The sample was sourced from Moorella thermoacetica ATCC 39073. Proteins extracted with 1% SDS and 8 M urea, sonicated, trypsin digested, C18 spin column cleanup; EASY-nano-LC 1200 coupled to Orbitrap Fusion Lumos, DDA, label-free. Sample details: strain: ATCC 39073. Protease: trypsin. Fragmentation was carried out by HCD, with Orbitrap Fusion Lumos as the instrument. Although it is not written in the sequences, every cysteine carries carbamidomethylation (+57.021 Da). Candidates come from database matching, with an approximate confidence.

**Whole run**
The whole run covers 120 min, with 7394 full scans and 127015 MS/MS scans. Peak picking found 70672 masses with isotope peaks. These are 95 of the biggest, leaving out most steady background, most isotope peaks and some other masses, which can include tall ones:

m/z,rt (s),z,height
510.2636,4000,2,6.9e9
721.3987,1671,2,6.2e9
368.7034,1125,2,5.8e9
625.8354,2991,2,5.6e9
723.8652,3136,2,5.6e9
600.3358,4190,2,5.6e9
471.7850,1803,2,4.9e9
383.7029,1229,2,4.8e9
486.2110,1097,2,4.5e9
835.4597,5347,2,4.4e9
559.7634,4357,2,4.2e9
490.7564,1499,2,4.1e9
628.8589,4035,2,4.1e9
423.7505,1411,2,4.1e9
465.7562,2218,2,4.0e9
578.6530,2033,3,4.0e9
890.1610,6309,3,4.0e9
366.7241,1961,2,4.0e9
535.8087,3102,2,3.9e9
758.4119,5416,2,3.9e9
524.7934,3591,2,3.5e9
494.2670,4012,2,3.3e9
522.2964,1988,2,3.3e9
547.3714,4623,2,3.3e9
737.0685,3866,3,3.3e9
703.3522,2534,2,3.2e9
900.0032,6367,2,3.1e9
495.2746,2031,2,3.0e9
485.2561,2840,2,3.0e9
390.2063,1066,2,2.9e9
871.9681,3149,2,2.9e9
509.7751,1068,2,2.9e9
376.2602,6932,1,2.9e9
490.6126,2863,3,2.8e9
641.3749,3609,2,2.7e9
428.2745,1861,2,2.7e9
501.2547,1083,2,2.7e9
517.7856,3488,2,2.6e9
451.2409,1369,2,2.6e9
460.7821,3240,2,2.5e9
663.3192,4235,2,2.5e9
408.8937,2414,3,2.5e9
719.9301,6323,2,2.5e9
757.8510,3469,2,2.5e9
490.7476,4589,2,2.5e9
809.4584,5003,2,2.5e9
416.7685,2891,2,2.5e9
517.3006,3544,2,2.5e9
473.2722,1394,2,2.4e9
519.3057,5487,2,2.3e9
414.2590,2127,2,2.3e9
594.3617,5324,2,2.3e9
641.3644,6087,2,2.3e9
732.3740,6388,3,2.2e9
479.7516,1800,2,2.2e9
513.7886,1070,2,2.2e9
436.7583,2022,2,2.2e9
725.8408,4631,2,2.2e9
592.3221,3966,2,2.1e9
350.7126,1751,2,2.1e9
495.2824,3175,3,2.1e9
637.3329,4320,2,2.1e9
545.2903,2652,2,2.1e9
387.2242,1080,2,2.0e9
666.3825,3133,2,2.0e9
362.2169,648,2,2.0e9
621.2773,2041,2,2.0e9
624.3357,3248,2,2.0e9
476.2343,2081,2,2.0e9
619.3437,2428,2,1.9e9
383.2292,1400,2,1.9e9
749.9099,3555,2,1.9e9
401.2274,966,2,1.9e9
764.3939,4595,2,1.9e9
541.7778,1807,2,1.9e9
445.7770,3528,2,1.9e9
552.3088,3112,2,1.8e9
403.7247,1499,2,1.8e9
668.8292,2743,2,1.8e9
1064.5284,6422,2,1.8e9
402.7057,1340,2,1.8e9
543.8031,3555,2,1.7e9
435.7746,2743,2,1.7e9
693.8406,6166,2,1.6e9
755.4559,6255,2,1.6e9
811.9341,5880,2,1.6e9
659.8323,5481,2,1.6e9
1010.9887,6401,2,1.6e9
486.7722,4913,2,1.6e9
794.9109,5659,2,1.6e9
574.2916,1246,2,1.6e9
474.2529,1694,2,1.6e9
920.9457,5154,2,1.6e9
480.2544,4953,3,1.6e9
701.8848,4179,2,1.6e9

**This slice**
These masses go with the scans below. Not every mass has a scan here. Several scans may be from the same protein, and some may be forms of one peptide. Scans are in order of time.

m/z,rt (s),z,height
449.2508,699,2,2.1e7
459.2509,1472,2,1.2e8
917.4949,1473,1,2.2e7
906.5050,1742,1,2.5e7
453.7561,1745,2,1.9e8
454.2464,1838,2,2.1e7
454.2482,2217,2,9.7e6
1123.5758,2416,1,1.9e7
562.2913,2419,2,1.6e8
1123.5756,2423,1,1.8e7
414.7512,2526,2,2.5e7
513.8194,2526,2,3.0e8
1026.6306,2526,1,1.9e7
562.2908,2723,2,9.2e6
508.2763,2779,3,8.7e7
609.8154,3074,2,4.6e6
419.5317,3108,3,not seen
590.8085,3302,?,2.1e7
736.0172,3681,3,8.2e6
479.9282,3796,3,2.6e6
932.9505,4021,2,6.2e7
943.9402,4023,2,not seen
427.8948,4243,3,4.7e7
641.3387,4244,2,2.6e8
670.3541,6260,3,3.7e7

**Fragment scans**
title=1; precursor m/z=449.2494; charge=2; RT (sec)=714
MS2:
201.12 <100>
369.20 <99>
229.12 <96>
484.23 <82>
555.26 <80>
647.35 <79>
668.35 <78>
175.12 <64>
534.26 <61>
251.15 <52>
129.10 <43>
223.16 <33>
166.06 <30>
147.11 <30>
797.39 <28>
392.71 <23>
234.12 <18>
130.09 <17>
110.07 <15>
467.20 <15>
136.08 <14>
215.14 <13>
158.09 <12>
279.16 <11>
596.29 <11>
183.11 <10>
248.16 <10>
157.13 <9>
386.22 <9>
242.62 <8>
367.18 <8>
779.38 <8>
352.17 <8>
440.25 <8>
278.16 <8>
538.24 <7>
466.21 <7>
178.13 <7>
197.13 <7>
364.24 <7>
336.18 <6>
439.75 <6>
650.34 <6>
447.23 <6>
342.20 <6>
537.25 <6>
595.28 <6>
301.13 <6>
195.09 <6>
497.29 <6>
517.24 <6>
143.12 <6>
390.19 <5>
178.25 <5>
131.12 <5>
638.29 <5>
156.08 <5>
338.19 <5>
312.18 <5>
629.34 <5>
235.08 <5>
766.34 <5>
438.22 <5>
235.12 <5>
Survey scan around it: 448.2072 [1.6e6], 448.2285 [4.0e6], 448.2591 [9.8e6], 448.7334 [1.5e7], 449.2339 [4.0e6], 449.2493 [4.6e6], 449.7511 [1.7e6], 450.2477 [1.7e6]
Putative peptide: IHISTGNR (0.99)
Protein: 2-isopropylmalate synthase (leuA, Q2RG97)
Identified fragments: imm. H = 110.07; y1-NH3+ = 158.09; y1+ = 175.12; a2+ = 223.16; b2+ = 251.15; b3+ = 364.24; y7++ = 392.71; p-H2O++ = 440.25; y4+ = 447.23; y5-NH3+ = 517.24; y5+ = 534.26; y6-H2O+ = 629.34; y6+ = 647.35

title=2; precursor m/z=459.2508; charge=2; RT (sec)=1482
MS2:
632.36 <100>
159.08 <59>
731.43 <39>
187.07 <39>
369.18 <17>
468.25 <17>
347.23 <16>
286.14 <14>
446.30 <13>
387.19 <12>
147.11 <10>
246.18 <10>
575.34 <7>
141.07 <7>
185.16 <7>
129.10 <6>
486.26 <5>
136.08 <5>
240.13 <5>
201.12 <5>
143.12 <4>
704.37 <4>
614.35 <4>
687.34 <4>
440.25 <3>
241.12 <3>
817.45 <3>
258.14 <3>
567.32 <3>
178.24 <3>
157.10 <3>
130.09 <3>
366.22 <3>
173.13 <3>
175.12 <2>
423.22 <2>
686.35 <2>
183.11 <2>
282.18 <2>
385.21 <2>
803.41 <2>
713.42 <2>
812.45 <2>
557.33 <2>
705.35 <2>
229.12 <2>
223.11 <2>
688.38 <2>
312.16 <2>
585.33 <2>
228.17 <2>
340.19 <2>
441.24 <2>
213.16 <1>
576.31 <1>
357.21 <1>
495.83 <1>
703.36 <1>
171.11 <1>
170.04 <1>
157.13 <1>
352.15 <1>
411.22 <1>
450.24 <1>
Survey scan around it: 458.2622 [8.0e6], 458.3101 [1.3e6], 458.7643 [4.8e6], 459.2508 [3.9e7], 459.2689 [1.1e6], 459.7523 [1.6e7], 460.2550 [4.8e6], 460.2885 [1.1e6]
Putative peptide: DAVGEVTVK (0.99)
Protein: 2-isopropylmalate synthase (leuA, Q2RG97)
Identified fragments: y1-H2O+ = 129.10; y1-NH3+ = 130.09; int(AV-CO) = 143.12; y1+ = 147.11; int(VG) = 157.10; a2+ = 159.08; int(AV) = 171.11; int(VT-CO) = 173.13; int(VT-H2O) = 183.11; b2+ = 187.07; int(VT) = 201.12; y2-H2O+ = 228.17; int(EV) = 229.12; y2+ = 246.18; a3+ = 258.14; b3+ = 286.14; y3+ = 347.23; y7-H2O++ = 357.21; y7++ = 366.22; int(VGEV) = 385.21; int(GEVT) = 387.19; y4+ = 446.30; p-H2O++ = 450.24; y5-H2O+ = 557.33; y5+ = 575.34; y6-H2O+ = 614.35; y6+ = 632.36; y7-H2O+ = 713.42; y7+ = 731.43

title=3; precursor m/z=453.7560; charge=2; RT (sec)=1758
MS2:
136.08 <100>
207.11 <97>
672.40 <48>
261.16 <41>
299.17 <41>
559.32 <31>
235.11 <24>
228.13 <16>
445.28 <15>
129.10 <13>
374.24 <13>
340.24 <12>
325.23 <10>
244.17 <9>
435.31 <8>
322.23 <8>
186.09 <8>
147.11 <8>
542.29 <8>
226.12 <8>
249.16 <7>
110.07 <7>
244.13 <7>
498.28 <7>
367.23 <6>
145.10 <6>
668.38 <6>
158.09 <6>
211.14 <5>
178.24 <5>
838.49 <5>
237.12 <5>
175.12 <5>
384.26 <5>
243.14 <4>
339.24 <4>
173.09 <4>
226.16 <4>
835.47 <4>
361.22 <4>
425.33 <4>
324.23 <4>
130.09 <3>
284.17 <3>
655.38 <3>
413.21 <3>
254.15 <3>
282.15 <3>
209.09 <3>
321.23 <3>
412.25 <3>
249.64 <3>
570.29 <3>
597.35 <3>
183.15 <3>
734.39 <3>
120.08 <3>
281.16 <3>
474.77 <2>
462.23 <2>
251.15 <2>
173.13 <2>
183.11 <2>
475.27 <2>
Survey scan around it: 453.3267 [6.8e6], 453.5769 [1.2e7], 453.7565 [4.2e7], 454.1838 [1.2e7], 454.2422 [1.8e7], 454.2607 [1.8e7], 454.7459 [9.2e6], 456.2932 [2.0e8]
Putative peptide: AYLNAINK (0.99)
Protein: 2-isopropylmalate synthase (leuA, Q2RG97)
Identified fragments: y1-H2O+ = 129.10; y1-NH3+ = 130.09; imm. Y = 136.08; y1+ = 147.11; int(NA-CO) = 158.09; int(NA) = 186.09; a2+ = 207.11; int(LN) = 228.13; b2+ = 235.11; y2-H2O+ = 243.14; y2-NH3+ = 244.13; y2+ = 261.16; int(LNA) = 299.17; y3+ = 374.24; int(LNAI) = 412.25; int(NAIN) = 413.21; y4+ = 445.28; b4+ = 462.23; y5-NH3+ = 542.29; y5+ = 559.32; y6-NH3+ = 655.38; y6+ = 672.40; y7+ = 835.47
Looks chimeric with: GATYQGLAVHSVR, 3+, precursor 453.58. Ions: y1+ = 175.12; y3+ = 361.22; y4+ = 498.28; y5+ = 597.35; y6+ = 668.38; y8+ = 838.49

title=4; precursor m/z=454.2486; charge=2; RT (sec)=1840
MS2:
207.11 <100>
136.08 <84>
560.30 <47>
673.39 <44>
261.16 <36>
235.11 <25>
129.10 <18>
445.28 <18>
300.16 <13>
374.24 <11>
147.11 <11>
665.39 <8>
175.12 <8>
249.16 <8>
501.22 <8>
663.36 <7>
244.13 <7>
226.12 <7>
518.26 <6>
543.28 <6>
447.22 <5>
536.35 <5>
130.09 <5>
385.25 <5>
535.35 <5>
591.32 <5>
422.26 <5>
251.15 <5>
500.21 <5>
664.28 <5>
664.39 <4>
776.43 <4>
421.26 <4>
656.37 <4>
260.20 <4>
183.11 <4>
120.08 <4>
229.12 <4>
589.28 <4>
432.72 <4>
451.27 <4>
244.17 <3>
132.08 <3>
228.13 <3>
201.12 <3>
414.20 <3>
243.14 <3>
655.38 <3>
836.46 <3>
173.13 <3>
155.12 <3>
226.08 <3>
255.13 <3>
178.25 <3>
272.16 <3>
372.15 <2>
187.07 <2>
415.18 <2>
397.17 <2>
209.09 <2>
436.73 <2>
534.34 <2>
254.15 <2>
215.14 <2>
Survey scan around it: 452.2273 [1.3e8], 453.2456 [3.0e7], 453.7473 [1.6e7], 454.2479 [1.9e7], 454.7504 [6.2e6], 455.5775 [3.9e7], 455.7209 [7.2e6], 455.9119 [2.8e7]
Against scan 3, this peptide measures about 0.99 Da heavier. The peaks in common include that scan's b2+, y1+, y2+, y3+ and y4+. Moved by the same mass: scan 3's y5+ to 560.30, y6+ to 673.39, y7+ to 836.46.
Putative peptide: AYLN(+0.98)AINK (0.99)
Protein: 2-isopropylmalate synthase (leuA, Q2RG97)
Identified fragments: y1-H2O+ = 129.10; y1-NH3+ = 130.09; imm. Y = 136.08; y1+ = 147.11; int(N(+0.98)A) = 187.07; int(LN(+0.98)-CO) = 201.12; a2+ = 207.11; int(IN) = 228.13; int(LN(+0.98)) = 229.12; b2+ = 235.11; y2-H2O+ = 243.14; y2-NH3+ = 244.13; y2+ = 261.16; int(LN(+0.98)A) = 300.16; y3+ = 374.24; int(N(+0.98)AIN) = 414.20; y4+ = 445.28; y5-NH3+ = 543.28; y5+ = 560.30; y6+ = 673.39; y7+ = 836.46

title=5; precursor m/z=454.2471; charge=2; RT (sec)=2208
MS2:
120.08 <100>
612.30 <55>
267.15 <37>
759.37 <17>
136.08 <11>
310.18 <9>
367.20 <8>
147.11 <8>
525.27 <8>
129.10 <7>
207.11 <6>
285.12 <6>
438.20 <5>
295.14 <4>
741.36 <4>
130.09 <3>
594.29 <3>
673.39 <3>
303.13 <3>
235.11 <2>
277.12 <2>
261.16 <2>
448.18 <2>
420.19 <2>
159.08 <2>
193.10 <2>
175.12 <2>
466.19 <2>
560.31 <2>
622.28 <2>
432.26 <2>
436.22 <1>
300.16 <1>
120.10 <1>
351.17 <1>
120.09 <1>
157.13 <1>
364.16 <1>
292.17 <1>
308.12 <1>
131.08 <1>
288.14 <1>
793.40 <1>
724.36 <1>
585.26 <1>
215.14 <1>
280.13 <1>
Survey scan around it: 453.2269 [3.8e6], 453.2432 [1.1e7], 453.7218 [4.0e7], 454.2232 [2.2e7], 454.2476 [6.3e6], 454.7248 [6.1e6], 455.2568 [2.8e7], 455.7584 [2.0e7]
Same precursor as scan 4, but 6 min later. The peaks in common include scan 4's b2+, y1+, y2+, y5+ and y6+.
Putative peptide: AYLN(+0.98)AINK (0.55); else another sequence or form (0.45)
Protein: 2-isopropylmalate synthase (leuA, Q2RG97), if the peptide is right
Identified fragments: y1-H2O+ = 129.10; y1-NH3+ = 130.09; imm. Y = 136.08; y1+ = 147.11; a2+ = 207.11; b2+ = 235.11; y2+ = 261.16; y5+ = 560.31; y6+ = 673.39

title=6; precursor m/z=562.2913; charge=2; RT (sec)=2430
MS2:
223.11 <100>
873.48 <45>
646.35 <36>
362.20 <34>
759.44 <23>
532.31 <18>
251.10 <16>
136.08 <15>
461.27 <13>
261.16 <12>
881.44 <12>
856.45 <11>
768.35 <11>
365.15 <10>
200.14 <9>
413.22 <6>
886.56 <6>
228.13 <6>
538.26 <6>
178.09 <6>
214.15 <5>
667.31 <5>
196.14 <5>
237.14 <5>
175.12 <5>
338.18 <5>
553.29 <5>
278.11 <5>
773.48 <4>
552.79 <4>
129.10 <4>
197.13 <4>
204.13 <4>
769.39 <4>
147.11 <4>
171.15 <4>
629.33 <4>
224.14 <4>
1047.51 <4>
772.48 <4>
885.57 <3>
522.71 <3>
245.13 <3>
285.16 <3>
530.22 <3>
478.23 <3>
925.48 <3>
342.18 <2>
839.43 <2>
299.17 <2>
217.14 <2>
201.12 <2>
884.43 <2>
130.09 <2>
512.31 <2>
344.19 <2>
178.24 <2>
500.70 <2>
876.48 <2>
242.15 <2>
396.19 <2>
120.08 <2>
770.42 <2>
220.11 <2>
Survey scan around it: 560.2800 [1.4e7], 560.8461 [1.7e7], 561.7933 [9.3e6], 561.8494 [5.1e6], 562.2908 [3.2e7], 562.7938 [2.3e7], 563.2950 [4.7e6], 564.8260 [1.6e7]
Putative peptide: SYNLNAVTGGK (0.99)
Protein: 2-isopropylmalate synthase (leuA, Q2RG97)
Identified fragments: y1-H2O+ = 129.10; y1-NH3+ = 130.09; imm. Y = 136.08; y1+ = 147.11; int(NL-CO) = 200.14; int(VT) = 201.12; y2+ = 204.13; a2+ = 223.11; int(NL) = 228.13; b2+ = 251.10; y3+ = 261.16; int(YN) = 278.11; int(NAV) = 285.16; int(LNA) = 299.17; int(NLN) = 342.18; y4-H2O+ = 344.19; y4+ = 362.20; b3+ = 365.15; int(NLNA) = 413.22; y5+ = 461.27; b4+ = 478.23; y6+ = 532.31; p-H2O++ = 553.29; y7+ = 646.35; y8+ = 759.44; y9-NH3+ = 856.45; y9+ = 873.48
Looks chimeric with: QLLTEAEYR, 2+, precursor 561.79. Ions: y1+ = 175.12; b2+ = 242.15; y2+ = 338.18; y4+ = 538.26; y5+ = 667.31; y6+ = 768.35; y7+ = 881.44

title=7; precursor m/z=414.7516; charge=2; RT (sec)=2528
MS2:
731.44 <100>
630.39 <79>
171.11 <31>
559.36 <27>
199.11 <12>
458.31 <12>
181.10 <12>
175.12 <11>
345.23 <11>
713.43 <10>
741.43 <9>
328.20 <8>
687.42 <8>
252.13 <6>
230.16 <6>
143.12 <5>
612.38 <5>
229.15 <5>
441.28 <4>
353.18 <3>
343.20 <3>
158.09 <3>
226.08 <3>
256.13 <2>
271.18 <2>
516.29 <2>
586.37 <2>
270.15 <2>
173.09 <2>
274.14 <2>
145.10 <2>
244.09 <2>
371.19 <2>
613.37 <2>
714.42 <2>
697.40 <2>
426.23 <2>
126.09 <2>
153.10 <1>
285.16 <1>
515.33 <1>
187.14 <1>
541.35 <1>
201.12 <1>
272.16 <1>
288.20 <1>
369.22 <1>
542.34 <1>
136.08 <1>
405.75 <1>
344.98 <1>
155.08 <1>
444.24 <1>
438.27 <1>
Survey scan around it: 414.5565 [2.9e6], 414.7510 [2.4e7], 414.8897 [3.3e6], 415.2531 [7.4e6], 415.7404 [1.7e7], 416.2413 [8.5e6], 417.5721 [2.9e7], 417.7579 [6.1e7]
Putative peptide: PTATIGIR (0.99)
Protein: 2-isopropylmalate synthase (leuA, Q2RG97)
Identified fragments: int(TA-CO) = 145.10; int(TA-H2O) = 155.08; y1-NH3+ = 158.09; a2+ = 171.11; int(TA) = 173.09; y1+ = 175.12; b2-H2O+ = 181.10; b2+ = 199.11; b3-H2O+ = 252.13; int(TAT-H2O) = 256.13; b3+ = 270.15; y2-NH3+ = 271.18; int(TIG) = 272.16; int(TAT) = 274.14; y2+ = 288.20; y3-NH3+ = 328.20; a4+ = 343.20; y3+ = 345.23; b4-H2O+ = 353.18; b4+ = 371.19; p-H2O++ = 405.75; y4-NH3+ = 441.28; y4+ = 458.31; y5-H2O+ = 541.35; y5+ = 559.36; y6-H2O+ = 612.38; y6-NH3+ = 613.37; y6+ = 630.39; y7-H2O+ = 713.43; y7-NH3+ = 714.42; y7+ = 731.44

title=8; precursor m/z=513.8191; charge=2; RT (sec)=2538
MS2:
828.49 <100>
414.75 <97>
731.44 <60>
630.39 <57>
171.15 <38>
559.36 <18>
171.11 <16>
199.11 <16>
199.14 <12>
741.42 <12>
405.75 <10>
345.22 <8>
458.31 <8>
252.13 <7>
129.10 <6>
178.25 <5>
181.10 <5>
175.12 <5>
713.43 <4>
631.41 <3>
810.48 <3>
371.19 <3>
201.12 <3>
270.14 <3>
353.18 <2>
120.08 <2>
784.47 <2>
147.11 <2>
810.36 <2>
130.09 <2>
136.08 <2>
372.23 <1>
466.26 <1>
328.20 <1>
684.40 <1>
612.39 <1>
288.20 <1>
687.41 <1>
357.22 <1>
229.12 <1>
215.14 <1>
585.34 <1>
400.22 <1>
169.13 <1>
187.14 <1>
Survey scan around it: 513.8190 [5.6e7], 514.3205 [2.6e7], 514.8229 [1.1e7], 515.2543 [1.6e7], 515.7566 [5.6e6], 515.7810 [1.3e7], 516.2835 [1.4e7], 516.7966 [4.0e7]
Relative to scan 7, the neutral mass is about 198.14 Da heavier. The two peak together, so the shorter may have broken off the longer in the ion source. Shared peaks include that scan's y1+, y2+, y3+, y4+, y5+, y6+ and y7+.
Putative peptide: VVPTATIGIR (0.99)
Protein: 2-isopropylmalate synthase (leuA, Q2RG97)
Identified fragments: int(IG) = 171.11; a2+ = 171.15; y1+ = 175.12; int(PT-H2O) = 181.10; int(TI-CO) = 187.14; int(PT) = 199.11; b2+ = 199.14; int(TI) = 215.14; int(PTA-H2O) = 252.13; int(PTA) = 270.14; y2+ = 288.20; y3-NH3+ = 328.20; y3+ = 345.22; y7-H2O++ = 357.22; int(PTAT) = 371.19; y8-H2O++ = 405.75; y8++ = 414.75; y4+ = 458.31; y5+ = 559.36; y6-H2O+ = 612.39; y6+ = 630.39; y7-H2O+ = 713.43; y7+ = 731.44; y8-H2O+ = 810.48; y8+ = 828.49

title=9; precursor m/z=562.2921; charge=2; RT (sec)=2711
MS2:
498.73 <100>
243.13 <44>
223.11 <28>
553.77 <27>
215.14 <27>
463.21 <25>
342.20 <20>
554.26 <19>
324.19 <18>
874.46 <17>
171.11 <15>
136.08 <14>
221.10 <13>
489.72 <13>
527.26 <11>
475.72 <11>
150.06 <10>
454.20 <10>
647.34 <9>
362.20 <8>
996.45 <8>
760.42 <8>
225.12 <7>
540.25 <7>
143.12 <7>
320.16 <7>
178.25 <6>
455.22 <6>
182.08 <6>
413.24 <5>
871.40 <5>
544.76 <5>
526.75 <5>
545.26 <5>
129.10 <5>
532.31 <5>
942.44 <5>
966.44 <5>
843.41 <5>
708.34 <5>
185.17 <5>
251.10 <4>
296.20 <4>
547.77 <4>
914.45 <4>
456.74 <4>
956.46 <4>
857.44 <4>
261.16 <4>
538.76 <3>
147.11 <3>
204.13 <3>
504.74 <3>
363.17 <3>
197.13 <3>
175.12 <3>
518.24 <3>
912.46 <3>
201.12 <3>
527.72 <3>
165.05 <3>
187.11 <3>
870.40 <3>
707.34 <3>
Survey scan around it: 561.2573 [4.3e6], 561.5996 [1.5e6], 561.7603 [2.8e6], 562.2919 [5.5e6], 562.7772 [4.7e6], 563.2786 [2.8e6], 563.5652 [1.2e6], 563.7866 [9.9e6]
The same precursor as scan 6, but 5 min later. The peaks in common include that scan's b2+, y1+, y2+, y3+, y4+ and y6+.
Putative peptide: SYNLNAVTGGK (0.99)
Protein: 2-isopropylmalate synthase (leuA, Q2RG97)
Identified fragments: y1-H2O+ = 129.10; imm. Y = 136.08; y1+ = 147.11; y2-NH3+ = 187.11; y2+ = 204.13; a2+ = 223.11; b2+ = 251.10; y3+ = 261.16; y4+ = 362.20; y6+ = 532.31

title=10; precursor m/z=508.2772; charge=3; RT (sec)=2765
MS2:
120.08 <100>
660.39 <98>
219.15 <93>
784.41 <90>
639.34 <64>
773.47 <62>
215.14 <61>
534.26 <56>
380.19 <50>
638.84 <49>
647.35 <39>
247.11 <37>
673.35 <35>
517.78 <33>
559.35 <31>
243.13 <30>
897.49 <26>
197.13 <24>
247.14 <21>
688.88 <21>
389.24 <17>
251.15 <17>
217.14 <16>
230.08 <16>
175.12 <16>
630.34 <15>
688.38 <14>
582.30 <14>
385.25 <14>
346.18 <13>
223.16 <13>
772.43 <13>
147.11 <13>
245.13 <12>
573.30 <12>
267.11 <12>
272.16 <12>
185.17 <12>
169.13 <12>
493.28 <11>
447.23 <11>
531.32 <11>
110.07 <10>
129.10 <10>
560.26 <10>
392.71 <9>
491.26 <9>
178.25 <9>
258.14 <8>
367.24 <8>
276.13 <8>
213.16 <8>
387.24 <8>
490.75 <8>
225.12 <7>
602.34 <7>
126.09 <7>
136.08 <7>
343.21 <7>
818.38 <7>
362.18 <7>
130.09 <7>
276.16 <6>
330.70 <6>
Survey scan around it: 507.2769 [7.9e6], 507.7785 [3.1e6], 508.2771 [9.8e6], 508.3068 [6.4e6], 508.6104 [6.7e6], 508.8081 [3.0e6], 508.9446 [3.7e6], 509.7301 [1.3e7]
Against scan 1, this peptide measures about 625.33 Da heavier. Shared peaks include scan 1's y1+, y4+, y5+, y6+ and y7++.
Putative peptide: FVLEHIHISTGNR (0.99)
Protein: 2-isopropylmalate synthase (leuA, Q2RG97)
Identified fragments: imm. H = 110.07; imm. F = 120.08; y1+ = 175.12; int(VL-CO) = 185.17; int(VL) = 213.16; int(LE-CO) = 215.14; a2+ = 219.15; int(HI-CO) = 223.16; int(LE-H2O) = 225.12; int(LE) = 243.13; b2+ = 247.14; int(HI) = 251.15; int(EH) = 267.11; y3+ = 346.18; int(LEH-H2O) = 362.18; int(LEH) = 380.19; y7++ = 392.71; y4+ = 447.23; int(LEHI) = 493.28; y9++ = 517.78; y5+ = 534.26; y10-H2O++ = 573.30; y10++ = 582.30; y11++ = 638.84; y11++ isotope = 639.34; y6+ = 647.35; y12++ = 688.38; y12++ isotope = 688.88; y7+ = 784.41; y8+ = 897.49

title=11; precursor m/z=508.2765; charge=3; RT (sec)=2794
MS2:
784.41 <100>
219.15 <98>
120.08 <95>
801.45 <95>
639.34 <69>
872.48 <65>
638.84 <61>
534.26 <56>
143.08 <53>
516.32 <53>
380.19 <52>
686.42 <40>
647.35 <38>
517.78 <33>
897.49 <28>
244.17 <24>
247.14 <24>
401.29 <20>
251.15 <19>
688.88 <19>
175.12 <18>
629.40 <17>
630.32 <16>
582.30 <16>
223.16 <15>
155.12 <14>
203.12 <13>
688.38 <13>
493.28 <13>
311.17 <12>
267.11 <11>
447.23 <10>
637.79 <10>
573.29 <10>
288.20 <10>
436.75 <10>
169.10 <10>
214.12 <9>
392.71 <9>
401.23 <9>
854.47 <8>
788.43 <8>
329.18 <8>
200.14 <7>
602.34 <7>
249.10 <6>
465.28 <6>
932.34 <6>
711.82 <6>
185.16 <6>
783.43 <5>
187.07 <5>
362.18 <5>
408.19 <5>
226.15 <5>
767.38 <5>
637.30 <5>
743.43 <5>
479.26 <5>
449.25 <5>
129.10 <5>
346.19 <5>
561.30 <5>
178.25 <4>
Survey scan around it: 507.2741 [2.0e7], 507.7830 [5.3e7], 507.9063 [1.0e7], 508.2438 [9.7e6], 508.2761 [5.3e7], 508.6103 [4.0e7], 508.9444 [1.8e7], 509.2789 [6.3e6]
The same precursor as scan 10 and at about the same time. Shared peaks include scan 10's y6+, y7+, y7++, y8+, y9++, y10++, y11++ and y12++.
Putative peptide: FVLEHIHISTGNR (0.99)
Protein: 2-isopropylmalate synthase (leuA, Q2RG97)
Identified fragments: imm. F = 120.08; y1+ = 175.12; a2+ = 219.15; int(HI-CO) = 223.16; b2+ = 247.14; int(EH-H2O) = 249.10; int(HI) = 251.15; int(EH) = 267.11; y3+ = 346.19; int(LEH-H2O) = 362.18; int(LEH) = 380.19; y7++ = 392.71; y4+ = 447.23; y8++ = 449.25; int(VLEH) = 479.26; int(LEHI) = 493.28; y9++ = 517.78; y5+ = 534.26; y10-H2O++ = 573.29; y10++ = 582.30; y6-NH3+ = 630.32; y11++ = 638.84; y11++ isotope = 639.34; y6+ = 647.35; y12++ = 688.38; y12++ isotope = 688.88; y7-NH3+ = 767.38; y7+ = 784.41; y8+ = 897.49

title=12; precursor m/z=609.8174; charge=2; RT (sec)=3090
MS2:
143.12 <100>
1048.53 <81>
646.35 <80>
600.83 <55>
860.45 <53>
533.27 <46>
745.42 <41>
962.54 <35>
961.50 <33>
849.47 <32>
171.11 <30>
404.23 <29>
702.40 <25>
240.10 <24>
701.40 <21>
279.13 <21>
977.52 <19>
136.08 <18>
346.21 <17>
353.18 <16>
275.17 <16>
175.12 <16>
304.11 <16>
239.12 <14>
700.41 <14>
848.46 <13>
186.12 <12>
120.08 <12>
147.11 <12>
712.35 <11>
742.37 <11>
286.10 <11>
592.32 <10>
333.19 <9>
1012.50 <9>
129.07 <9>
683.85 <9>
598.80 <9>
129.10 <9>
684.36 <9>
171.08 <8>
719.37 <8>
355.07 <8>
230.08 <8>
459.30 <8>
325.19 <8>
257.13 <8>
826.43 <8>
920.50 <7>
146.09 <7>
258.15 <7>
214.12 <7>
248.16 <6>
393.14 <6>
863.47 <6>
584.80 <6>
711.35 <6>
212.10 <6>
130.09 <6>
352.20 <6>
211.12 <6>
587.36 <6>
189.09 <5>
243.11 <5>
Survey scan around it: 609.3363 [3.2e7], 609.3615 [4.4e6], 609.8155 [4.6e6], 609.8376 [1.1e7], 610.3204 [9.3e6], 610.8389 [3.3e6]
Putative peptide: GISTDVLEASAR (0.90)
Protein: 2-isopropylmalate synthase (leuA, Q2RG97)
Identified fragments: a2+ = 143.12; int(ST-H2O) = 171.08; b2+ = 171.11; y1+ = 175.12; int(ST) = 189.09; b3+ = 258.15; int(STD-H2O) = 286.10; int(STD) = 304.11; y3+ = 333.19; y4+ = 404.23; y5+ = 533.27; y6+ = 646.35; y7+ = 745.42; y8+ = 860.45; y9+ = 961.50; y10+ = 1048.53
Looks chimeric with: QQLFNQLAGAK, 2+, precursor 609.34. Ions: y1+ = 147.11; b2+ = 257.13; y3+ = 275.17; y4+ = 346.21; y5+ = 459.30; y7+ = 701.40; y8+ = 848.46

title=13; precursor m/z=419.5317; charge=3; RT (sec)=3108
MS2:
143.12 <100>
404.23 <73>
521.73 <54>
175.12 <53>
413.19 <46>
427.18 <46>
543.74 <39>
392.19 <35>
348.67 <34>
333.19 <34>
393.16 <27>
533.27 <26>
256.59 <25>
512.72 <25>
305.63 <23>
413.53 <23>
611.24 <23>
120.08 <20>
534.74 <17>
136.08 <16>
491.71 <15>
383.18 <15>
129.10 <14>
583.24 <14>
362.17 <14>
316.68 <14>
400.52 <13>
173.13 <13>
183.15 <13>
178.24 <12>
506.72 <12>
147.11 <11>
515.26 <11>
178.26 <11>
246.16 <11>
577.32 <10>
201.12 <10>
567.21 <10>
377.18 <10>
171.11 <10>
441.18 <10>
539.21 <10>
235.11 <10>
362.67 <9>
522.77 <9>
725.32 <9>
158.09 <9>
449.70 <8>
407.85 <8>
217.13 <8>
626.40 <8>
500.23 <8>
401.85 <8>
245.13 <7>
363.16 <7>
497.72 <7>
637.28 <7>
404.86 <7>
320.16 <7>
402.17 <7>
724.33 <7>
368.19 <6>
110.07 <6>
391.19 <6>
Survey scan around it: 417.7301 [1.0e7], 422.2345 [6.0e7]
Relative to scan 12, this peptide measures about 37.95 Da heavier. Recurring here: that scan's b2+, y1+, y3+, y4+ and y5+.
Putative peptide: GISTDVLEASAR plus a calcium ion in place of two protons (+37.947 Da), site not determined (0.90)
Protein: 2-isopropylmalate synthase (leuA, Q2RG97)
Identified fragments: a2+ = 143.12; y1-NH3+ = 158.09; b2+ = 171.11; int(IS-CO) = 173.13; y1+ = 175.12; int(IS) = 201.12; y2+ = 246.16; y3+ = 333.19; y11+++ = 400.52; y4+ = 404.23; p-H2O+++ = 413.53; y8-NH3++ = 441.18; y8++ = 449.70; y9-NH3++ = 491.71; y9++ = 500.23; y5-H2O+ = 515.26; y5+ = 533.27; y10-H2O++ = 534.74; y10++ = 543.74; a6+ = 583.24; b6+ = 611.24

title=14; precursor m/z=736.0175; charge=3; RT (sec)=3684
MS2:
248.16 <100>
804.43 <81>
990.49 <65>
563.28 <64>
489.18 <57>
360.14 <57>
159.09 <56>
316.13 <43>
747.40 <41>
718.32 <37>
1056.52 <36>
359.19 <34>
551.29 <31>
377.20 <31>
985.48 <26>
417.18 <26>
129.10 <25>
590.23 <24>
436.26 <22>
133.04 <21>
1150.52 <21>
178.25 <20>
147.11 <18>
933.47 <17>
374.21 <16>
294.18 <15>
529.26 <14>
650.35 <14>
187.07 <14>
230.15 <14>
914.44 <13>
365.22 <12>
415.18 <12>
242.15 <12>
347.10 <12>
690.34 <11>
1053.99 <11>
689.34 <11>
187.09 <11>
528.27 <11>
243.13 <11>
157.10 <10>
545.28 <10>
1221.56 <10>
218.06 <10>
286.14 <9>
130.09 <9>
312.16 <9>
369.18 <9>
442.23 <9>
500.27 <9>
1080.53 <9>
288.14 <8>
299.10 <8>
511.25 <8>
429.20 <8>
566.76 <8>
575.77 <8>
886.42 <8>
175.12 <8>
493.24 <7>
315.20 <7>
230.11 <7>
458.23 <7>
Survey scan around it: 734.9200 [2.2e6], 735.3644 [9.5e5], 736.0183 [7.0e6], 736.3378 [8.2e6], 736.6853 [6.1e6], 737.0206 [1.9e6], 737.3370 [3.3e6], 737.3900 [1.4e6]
Putative peptide: VGEELKEEAACGEGPVDAAFK (0.99)
Protein: 2-isopropylmalate synthase (leuA, Q2RG97)
Identified fragments: a2+ = 129.10; y1-NH3+ = 130.09; imm. C(cam) = 133.04; y1+ = 147.11; b2+ = 157.10; int(GE) = 187.07; int(CG) = 218.06; int(EL) = 243.13; b3+ = 286.14; y2+ = 294.18; int(PVD) = 312.16; y3+ = 365.22; int(GPVD) = 369.18; y7++ = 374.21; b4+ = 415.18; int(GEEL) = 429.20; y4+ = 436.26; y9-H2O++ = 458.23; b9++ = 493.24; a5+ = 500.27; b5+ = 528.27; y5+ = 551.29; y11-H2O++ = 566.76; y11++ = 575.77; y6+ = 650.35; y7+ = 747.40; y8+ = 804.43; b8+ = 914.44; y9+ = 933.47; b9+ = 985.48; y10+ = 990.49; y20++ = 1053.99; b10+ = 1056.52; y11+ = 1150.52; y12+ = 1221.56

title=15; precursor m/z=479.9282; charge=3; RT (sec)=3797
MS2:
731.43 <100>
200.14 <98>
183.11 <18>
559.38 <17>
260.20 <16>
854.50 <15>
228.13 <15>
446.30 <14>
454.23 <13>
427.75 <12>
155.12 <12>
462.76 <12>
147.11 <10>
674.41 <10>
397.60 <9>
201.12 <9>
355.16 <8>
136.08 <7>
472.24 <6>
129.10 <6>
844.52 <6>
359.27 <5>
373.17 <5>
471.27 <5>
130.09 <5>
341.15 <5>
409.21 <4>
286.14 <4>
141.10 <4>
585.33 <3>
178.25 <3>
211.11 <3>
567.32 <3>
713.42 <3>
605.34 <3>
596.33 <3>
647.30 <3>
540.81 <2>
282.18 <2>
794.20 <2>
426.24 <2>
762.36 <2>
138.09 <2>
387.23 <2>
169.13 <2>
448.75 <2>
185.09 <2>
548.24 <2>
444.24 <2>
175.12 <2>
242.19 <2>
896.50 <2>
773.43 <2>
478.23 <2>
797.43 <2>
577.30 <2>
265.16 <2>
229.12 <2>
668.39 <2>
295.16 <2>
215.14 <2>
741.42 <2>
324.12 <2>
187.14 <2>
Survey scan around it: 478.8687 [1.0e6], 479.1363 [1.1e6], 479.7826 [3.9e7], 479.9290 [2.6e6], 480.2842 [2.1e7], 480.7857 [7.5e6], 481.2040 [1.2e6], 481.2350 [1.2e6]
Putative peptide: DLEAIVEHEVKR (0.90)
Protein: 2-isopropylmalate synthase (leuA, Q2RG97)
Identified fragments: y1+ = 175.12; a2+ = 201.12; b2-H2O+ = 211.11; b2+ = 229.12; y7++ = 448.75; b8++ = 454.23; y9++ = 540.81; y10-H2O++ = 596.33; y10++ = 605.34; y5+ = 668.39; y6+ = 797.43; y7+ = 896.50

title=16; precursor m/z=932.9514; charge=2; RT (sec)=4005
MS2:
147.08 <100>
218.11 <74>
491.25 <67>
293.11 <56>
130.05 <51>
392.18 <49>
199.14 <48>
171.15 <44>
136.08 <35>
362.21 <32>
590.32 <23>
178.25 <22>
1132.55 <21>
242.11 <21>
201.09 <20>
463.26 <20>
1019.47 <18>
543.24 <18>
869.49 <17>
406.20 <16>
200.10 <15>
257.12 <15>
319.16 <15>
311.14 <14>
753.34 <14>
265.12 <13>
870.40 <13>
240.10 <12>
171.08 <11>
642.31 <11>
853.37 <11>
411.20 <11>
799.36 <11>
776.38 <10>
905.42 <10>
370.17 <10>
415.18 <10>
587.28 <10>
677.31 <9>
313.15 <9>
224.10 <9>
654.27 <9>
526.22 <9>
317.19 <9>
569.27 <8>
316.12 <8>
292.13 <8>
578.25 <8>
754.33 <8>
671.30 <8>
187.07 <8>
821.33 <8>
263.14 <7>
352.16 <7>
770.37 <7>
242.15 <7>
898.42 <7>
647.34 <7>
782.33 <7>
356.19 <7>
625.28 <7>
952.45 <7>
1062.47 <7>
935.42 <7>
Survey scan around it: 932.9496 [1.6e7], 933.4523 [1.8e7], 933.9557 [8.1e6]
Putative peptide: VVYEVGEENLQQASTAQ (0.99)
Protein: 2-isopropylmalate synthase (leuA, Q2RG97)
Identified fragments: y1-NH3+ = 130.05; imm. Y = 136.08; y1+ = 147.08; a2+ = 171.15; int(GE) = 187.07; b2+ = 199.14; y2-H2O+ = 200.10; y2-NH3+ = 201.09; y2+ = 218.11; int(LQ) = 242.15; int(QQ) = 257.12; int(VY) = 263.14; int(YE-CO) = 265.12; int(YE) = 293.11; int(GEE) = 316.12; y3+ = 319.16; int(NLQ) = 356.19; b3+ = 362.21; int(VYE) = 392.18; y4+ = 406.20; int(EVGE) = 415.18; a4+ = 463.26; b4+ = 491.25; y6-H2O+ = 587.28; b5+ = 590.32; b6+ = 647.34; b7+ = 776.38; b8+ = 905.42; b9+ = 1019.47; b10+ = 1132.55

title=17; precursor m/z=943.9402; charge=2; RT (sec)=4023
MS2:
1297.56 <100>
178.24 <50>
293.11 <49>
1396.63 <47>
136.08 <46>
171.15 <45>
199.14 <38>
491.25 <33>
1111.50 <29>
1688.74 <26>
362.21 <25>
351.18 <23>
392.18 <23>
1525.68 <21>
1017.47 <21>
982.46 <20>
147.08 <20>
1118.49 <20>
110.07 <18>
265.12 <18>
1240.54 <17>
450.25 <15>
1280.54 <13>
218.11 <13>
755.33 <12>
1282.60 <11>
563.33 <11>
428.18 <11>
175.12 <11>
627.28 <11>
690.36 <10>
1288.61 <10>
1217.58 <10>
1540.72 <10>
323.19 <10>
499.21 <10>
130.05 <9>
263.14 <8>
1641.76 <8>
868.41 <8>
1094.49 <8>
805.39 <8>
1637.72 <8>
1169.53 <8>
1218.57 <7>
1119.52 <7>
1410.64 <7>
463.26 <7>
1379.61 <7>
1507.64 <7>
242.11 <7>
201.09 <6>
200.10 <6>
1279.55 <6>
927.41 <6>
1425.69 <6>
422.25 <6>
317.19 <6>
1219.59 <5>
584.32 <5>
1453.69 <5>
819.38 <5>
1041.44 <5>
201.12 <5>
Putative peptide: none found

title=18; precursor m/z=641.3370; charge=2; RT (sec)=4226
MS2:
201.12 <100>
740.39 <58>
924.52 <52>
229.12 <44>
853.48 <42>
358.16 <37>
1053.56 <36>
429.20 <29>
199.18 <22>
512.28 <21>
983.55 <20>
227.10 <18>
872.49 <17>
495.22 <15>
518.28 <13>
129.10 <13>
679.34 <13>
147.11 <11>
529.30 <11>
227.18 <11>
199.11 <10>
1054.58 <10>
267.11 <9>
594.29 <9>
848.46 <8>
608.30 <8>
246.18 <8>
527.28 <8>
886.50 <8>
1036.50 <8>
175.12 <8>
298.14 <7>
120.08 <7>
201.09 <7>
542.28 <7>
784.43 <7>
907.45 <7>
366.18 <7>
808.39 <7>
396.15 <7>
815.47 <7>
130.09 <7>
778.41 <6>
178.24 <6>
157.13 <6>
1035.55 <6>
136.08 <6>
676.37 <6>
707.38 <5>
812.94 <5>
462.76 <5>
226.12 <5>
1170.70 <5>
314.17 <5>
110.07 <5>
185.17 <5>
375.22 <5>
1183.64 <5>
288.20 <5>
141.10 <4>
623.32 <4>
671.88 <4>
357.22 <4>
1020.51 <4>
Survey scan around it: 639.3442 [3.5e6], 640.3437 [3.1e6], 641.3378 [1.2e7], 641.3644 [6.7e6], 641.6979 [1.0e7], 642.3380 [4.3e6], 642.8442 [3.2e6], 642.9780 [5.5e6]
Relative to scan 15, the neutral mass is about 156.10 Da lighter. Shared peaks include that scan's b2+. Shifted by that mass, divided by the ion's charge: that scan's y5+ to 512.28 (y4+ here), y7+ to 740.39 (y6+ here), y9++ to 462.76 (y8++ here), y10++ to 527.28 (y9++ here).
Putative peptide: DLEAIVEHEVK (0.99)
Protein: 2-isopropylmalate synthase (leuA, Q2RG97)
Identified fragments: imm. H = 110.07; y1-H2O+ = 129.10; y1-NH3+ = 130.09; y1+ = 147.11; int(EA) = 201.09; a2+ = 201.12; b2+ = 229.12; y2+ = 246.18; int(EH) = 267.11; int(LEA) = 314.17; y3-H2O+ = 357.22; b3+ = 358.16; int(VEH) = 366.18; y3+ = 375.22; int(EHE) = 396.15; b4+ = 429.20; y8++ = 462.76; int(VEHE) = 495.22; y4+ = 512.28; y9-H2O++ = 518.28; y9++ = 527.28; b5+ = 542.28; y5-H2O+ = 623.32; y6+ = 740.39; y7+ = 853.48; b8+ = 907.45; y8+ = 924.52; y9-H2O+ = 1035.55; b9+ = 1036.50; y9+ = 1053.56
Looks chimeric with: LLAGPQGDGLKPVFPEGVK, 3+, precursor 641.37. Ions: b2+ = 227.18; y5+ = 529.30; y6+ = 676.37; y8+ = 872.49; y11+ = 1170.70

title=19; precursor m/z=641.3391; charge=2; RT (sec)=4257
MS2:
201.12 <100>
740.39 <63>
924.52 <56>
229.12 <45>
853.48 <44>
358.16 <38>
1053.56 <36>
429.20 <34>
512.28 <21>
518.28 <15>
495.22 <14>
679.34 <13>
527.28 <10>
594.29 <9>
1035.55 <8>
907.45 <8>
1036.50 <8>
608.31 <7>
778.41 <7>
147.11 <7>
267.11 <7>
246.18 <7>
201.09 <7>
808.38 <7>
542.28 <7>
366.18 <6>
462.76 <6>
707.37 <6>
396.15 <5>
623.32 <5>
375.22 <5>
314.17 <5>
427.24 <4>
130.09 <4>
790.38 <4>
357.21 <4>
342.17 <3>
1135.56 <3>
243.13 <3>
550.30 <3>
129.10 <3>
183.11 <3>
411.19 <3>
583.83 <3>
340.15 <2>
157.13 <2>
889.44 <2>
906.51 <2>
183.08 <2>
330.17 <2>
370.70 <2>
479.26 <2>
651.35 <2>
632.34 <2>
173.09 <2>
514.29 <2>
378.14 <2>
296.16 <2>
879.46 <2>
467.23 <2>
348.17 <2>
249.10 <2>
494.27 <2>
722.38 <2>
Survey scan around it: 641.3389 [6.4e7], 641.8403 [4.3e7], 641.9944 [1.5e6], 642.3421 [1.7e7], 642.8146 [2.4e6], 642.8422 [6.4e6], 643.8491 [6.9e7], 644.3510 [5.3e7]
The same precursor as scan 18. Shared peaks include that scan's y3+, y4+, y6+, y7+, y8+, y8++, y9+ and y9++.
Putative peptide: DLEAIVEHEVK (0.99)
Protein: 2-isopropylmalate synthase (leuA, Q2RG97)
Identified fragments: y1-H2O+ = 129.10; y1-NH3+ = 130.09; y1+ = 147.11; int(EA-CO) = 173.09; int(EA-H2O) = 183.08; int(EA) = 201.09; a2+ = 201.12; b2+ = 229.12; int(LE) = 243.13; y2+ = 246.18; int(EH-H2O) = 249.10; int(EH) = 267.11; int(LEA-H2O) = 296.16; int(LEA) = 314.17; a3+ = 330.17; b3-H2O+ = 340.15; int(VEH-H2O) = 348.17; y3-H2O+ = 357.21; b3+ = 358.16; int(VEH) = 366.18; y6++ = 370.70; y3+ = 375.22; int(EHE-H2O) = 378.14; int(EHE) = 396.15; b4-H2O+ = 411.19; y7++ = 427.24; b4+ = 429.20; y8++ = 462.76; int(IVEH) = 479.26; y4-H2O+ = 494.27; int(VEHE) = 495.22; y4+ = 512.28; a5+ = 514.29; y9-H2O++ = 518.28; y9++ = 527.28; b5+ = 542.28; y10++ = 583.83; y5-H2O+ = 623.32; y6-H2O+ = 722.38; y6+ = 740.39; y7+ = 853.48; a8+ = 879.46; b8-H2O+ = 889.44; y8-H2O+ = 906.51; b8+ = 907.45; y8+ = 924.52; y9-H2O+ = 1035.55; b9+ = 1036.50; y9+ = 1053.56; b10+ = 1135.56

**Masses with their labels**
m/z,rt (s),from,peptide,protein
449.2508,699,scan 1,IHISTGNR,leuA
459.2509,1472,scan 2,DAVGEVTVK,leuA
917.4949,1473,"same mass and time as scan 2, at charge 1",DAVGEVTVK,leuA
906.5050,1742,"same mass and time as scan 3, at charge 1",AYLNAINK,leuA
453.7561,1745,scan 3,AYLNAINK,leuA
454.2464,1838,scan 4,AYLN(+0.98)AINK,leuA
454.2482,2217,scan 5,AYLN(+0.98)AINK (uncertain),"leuA, if the peptide is right"
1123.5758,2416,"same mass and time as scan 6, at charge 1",SYNLNAVTGGK,leuA
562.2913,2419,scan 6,SYNLNAVTGGK,leuA
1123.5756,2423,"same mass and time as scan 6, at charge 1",SYNLNAVTGGK,leuA
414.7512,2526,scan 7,PTATIGIR,leuA
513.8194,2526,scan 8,VVPTATIGIR,leuA
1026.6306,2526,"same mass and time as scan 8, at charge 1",VVPTATIGIR,leuA
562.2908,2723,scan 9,SYNLNAVTGGK,leuA
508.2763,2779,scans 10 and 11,FVLEHIHISTGNR,leuA
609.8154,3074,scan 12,GISTDVLEASAR,leuA
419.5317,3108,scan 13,"GISTDVLEASAR, carrying a calcium ion in place of two protons (+37.947 Da) at an undetermined site",leuA
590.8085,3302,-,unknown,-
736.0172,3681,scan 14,VGEELKEEAACGEGPVDAAFK,leuA
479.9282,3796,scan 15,DLEAIVEHEVKR,leuA
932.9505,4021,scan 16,VVYEVGEENLQQASTAQ,leuA
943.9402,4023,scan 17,unknown,-
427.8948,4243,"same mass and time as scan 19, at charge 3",DLEAIVEHEVK,leuA
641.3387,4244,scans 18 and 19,DLEAIVEHEVK,leuA
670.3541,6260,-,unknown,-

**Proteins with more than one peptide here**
- Scans 1, 2, 3, 4, 6, 7, 8, 9, 10, 11, 12, 13, 14, 15, 16, 18 and 19: 12 peptides of 2-isopropylmalate synthase (leuA, Q2RG97). These scans cover residues 377-388, 393-436, 450-469 and 481-517 of its 517 residues. Scan 5 may belong here too.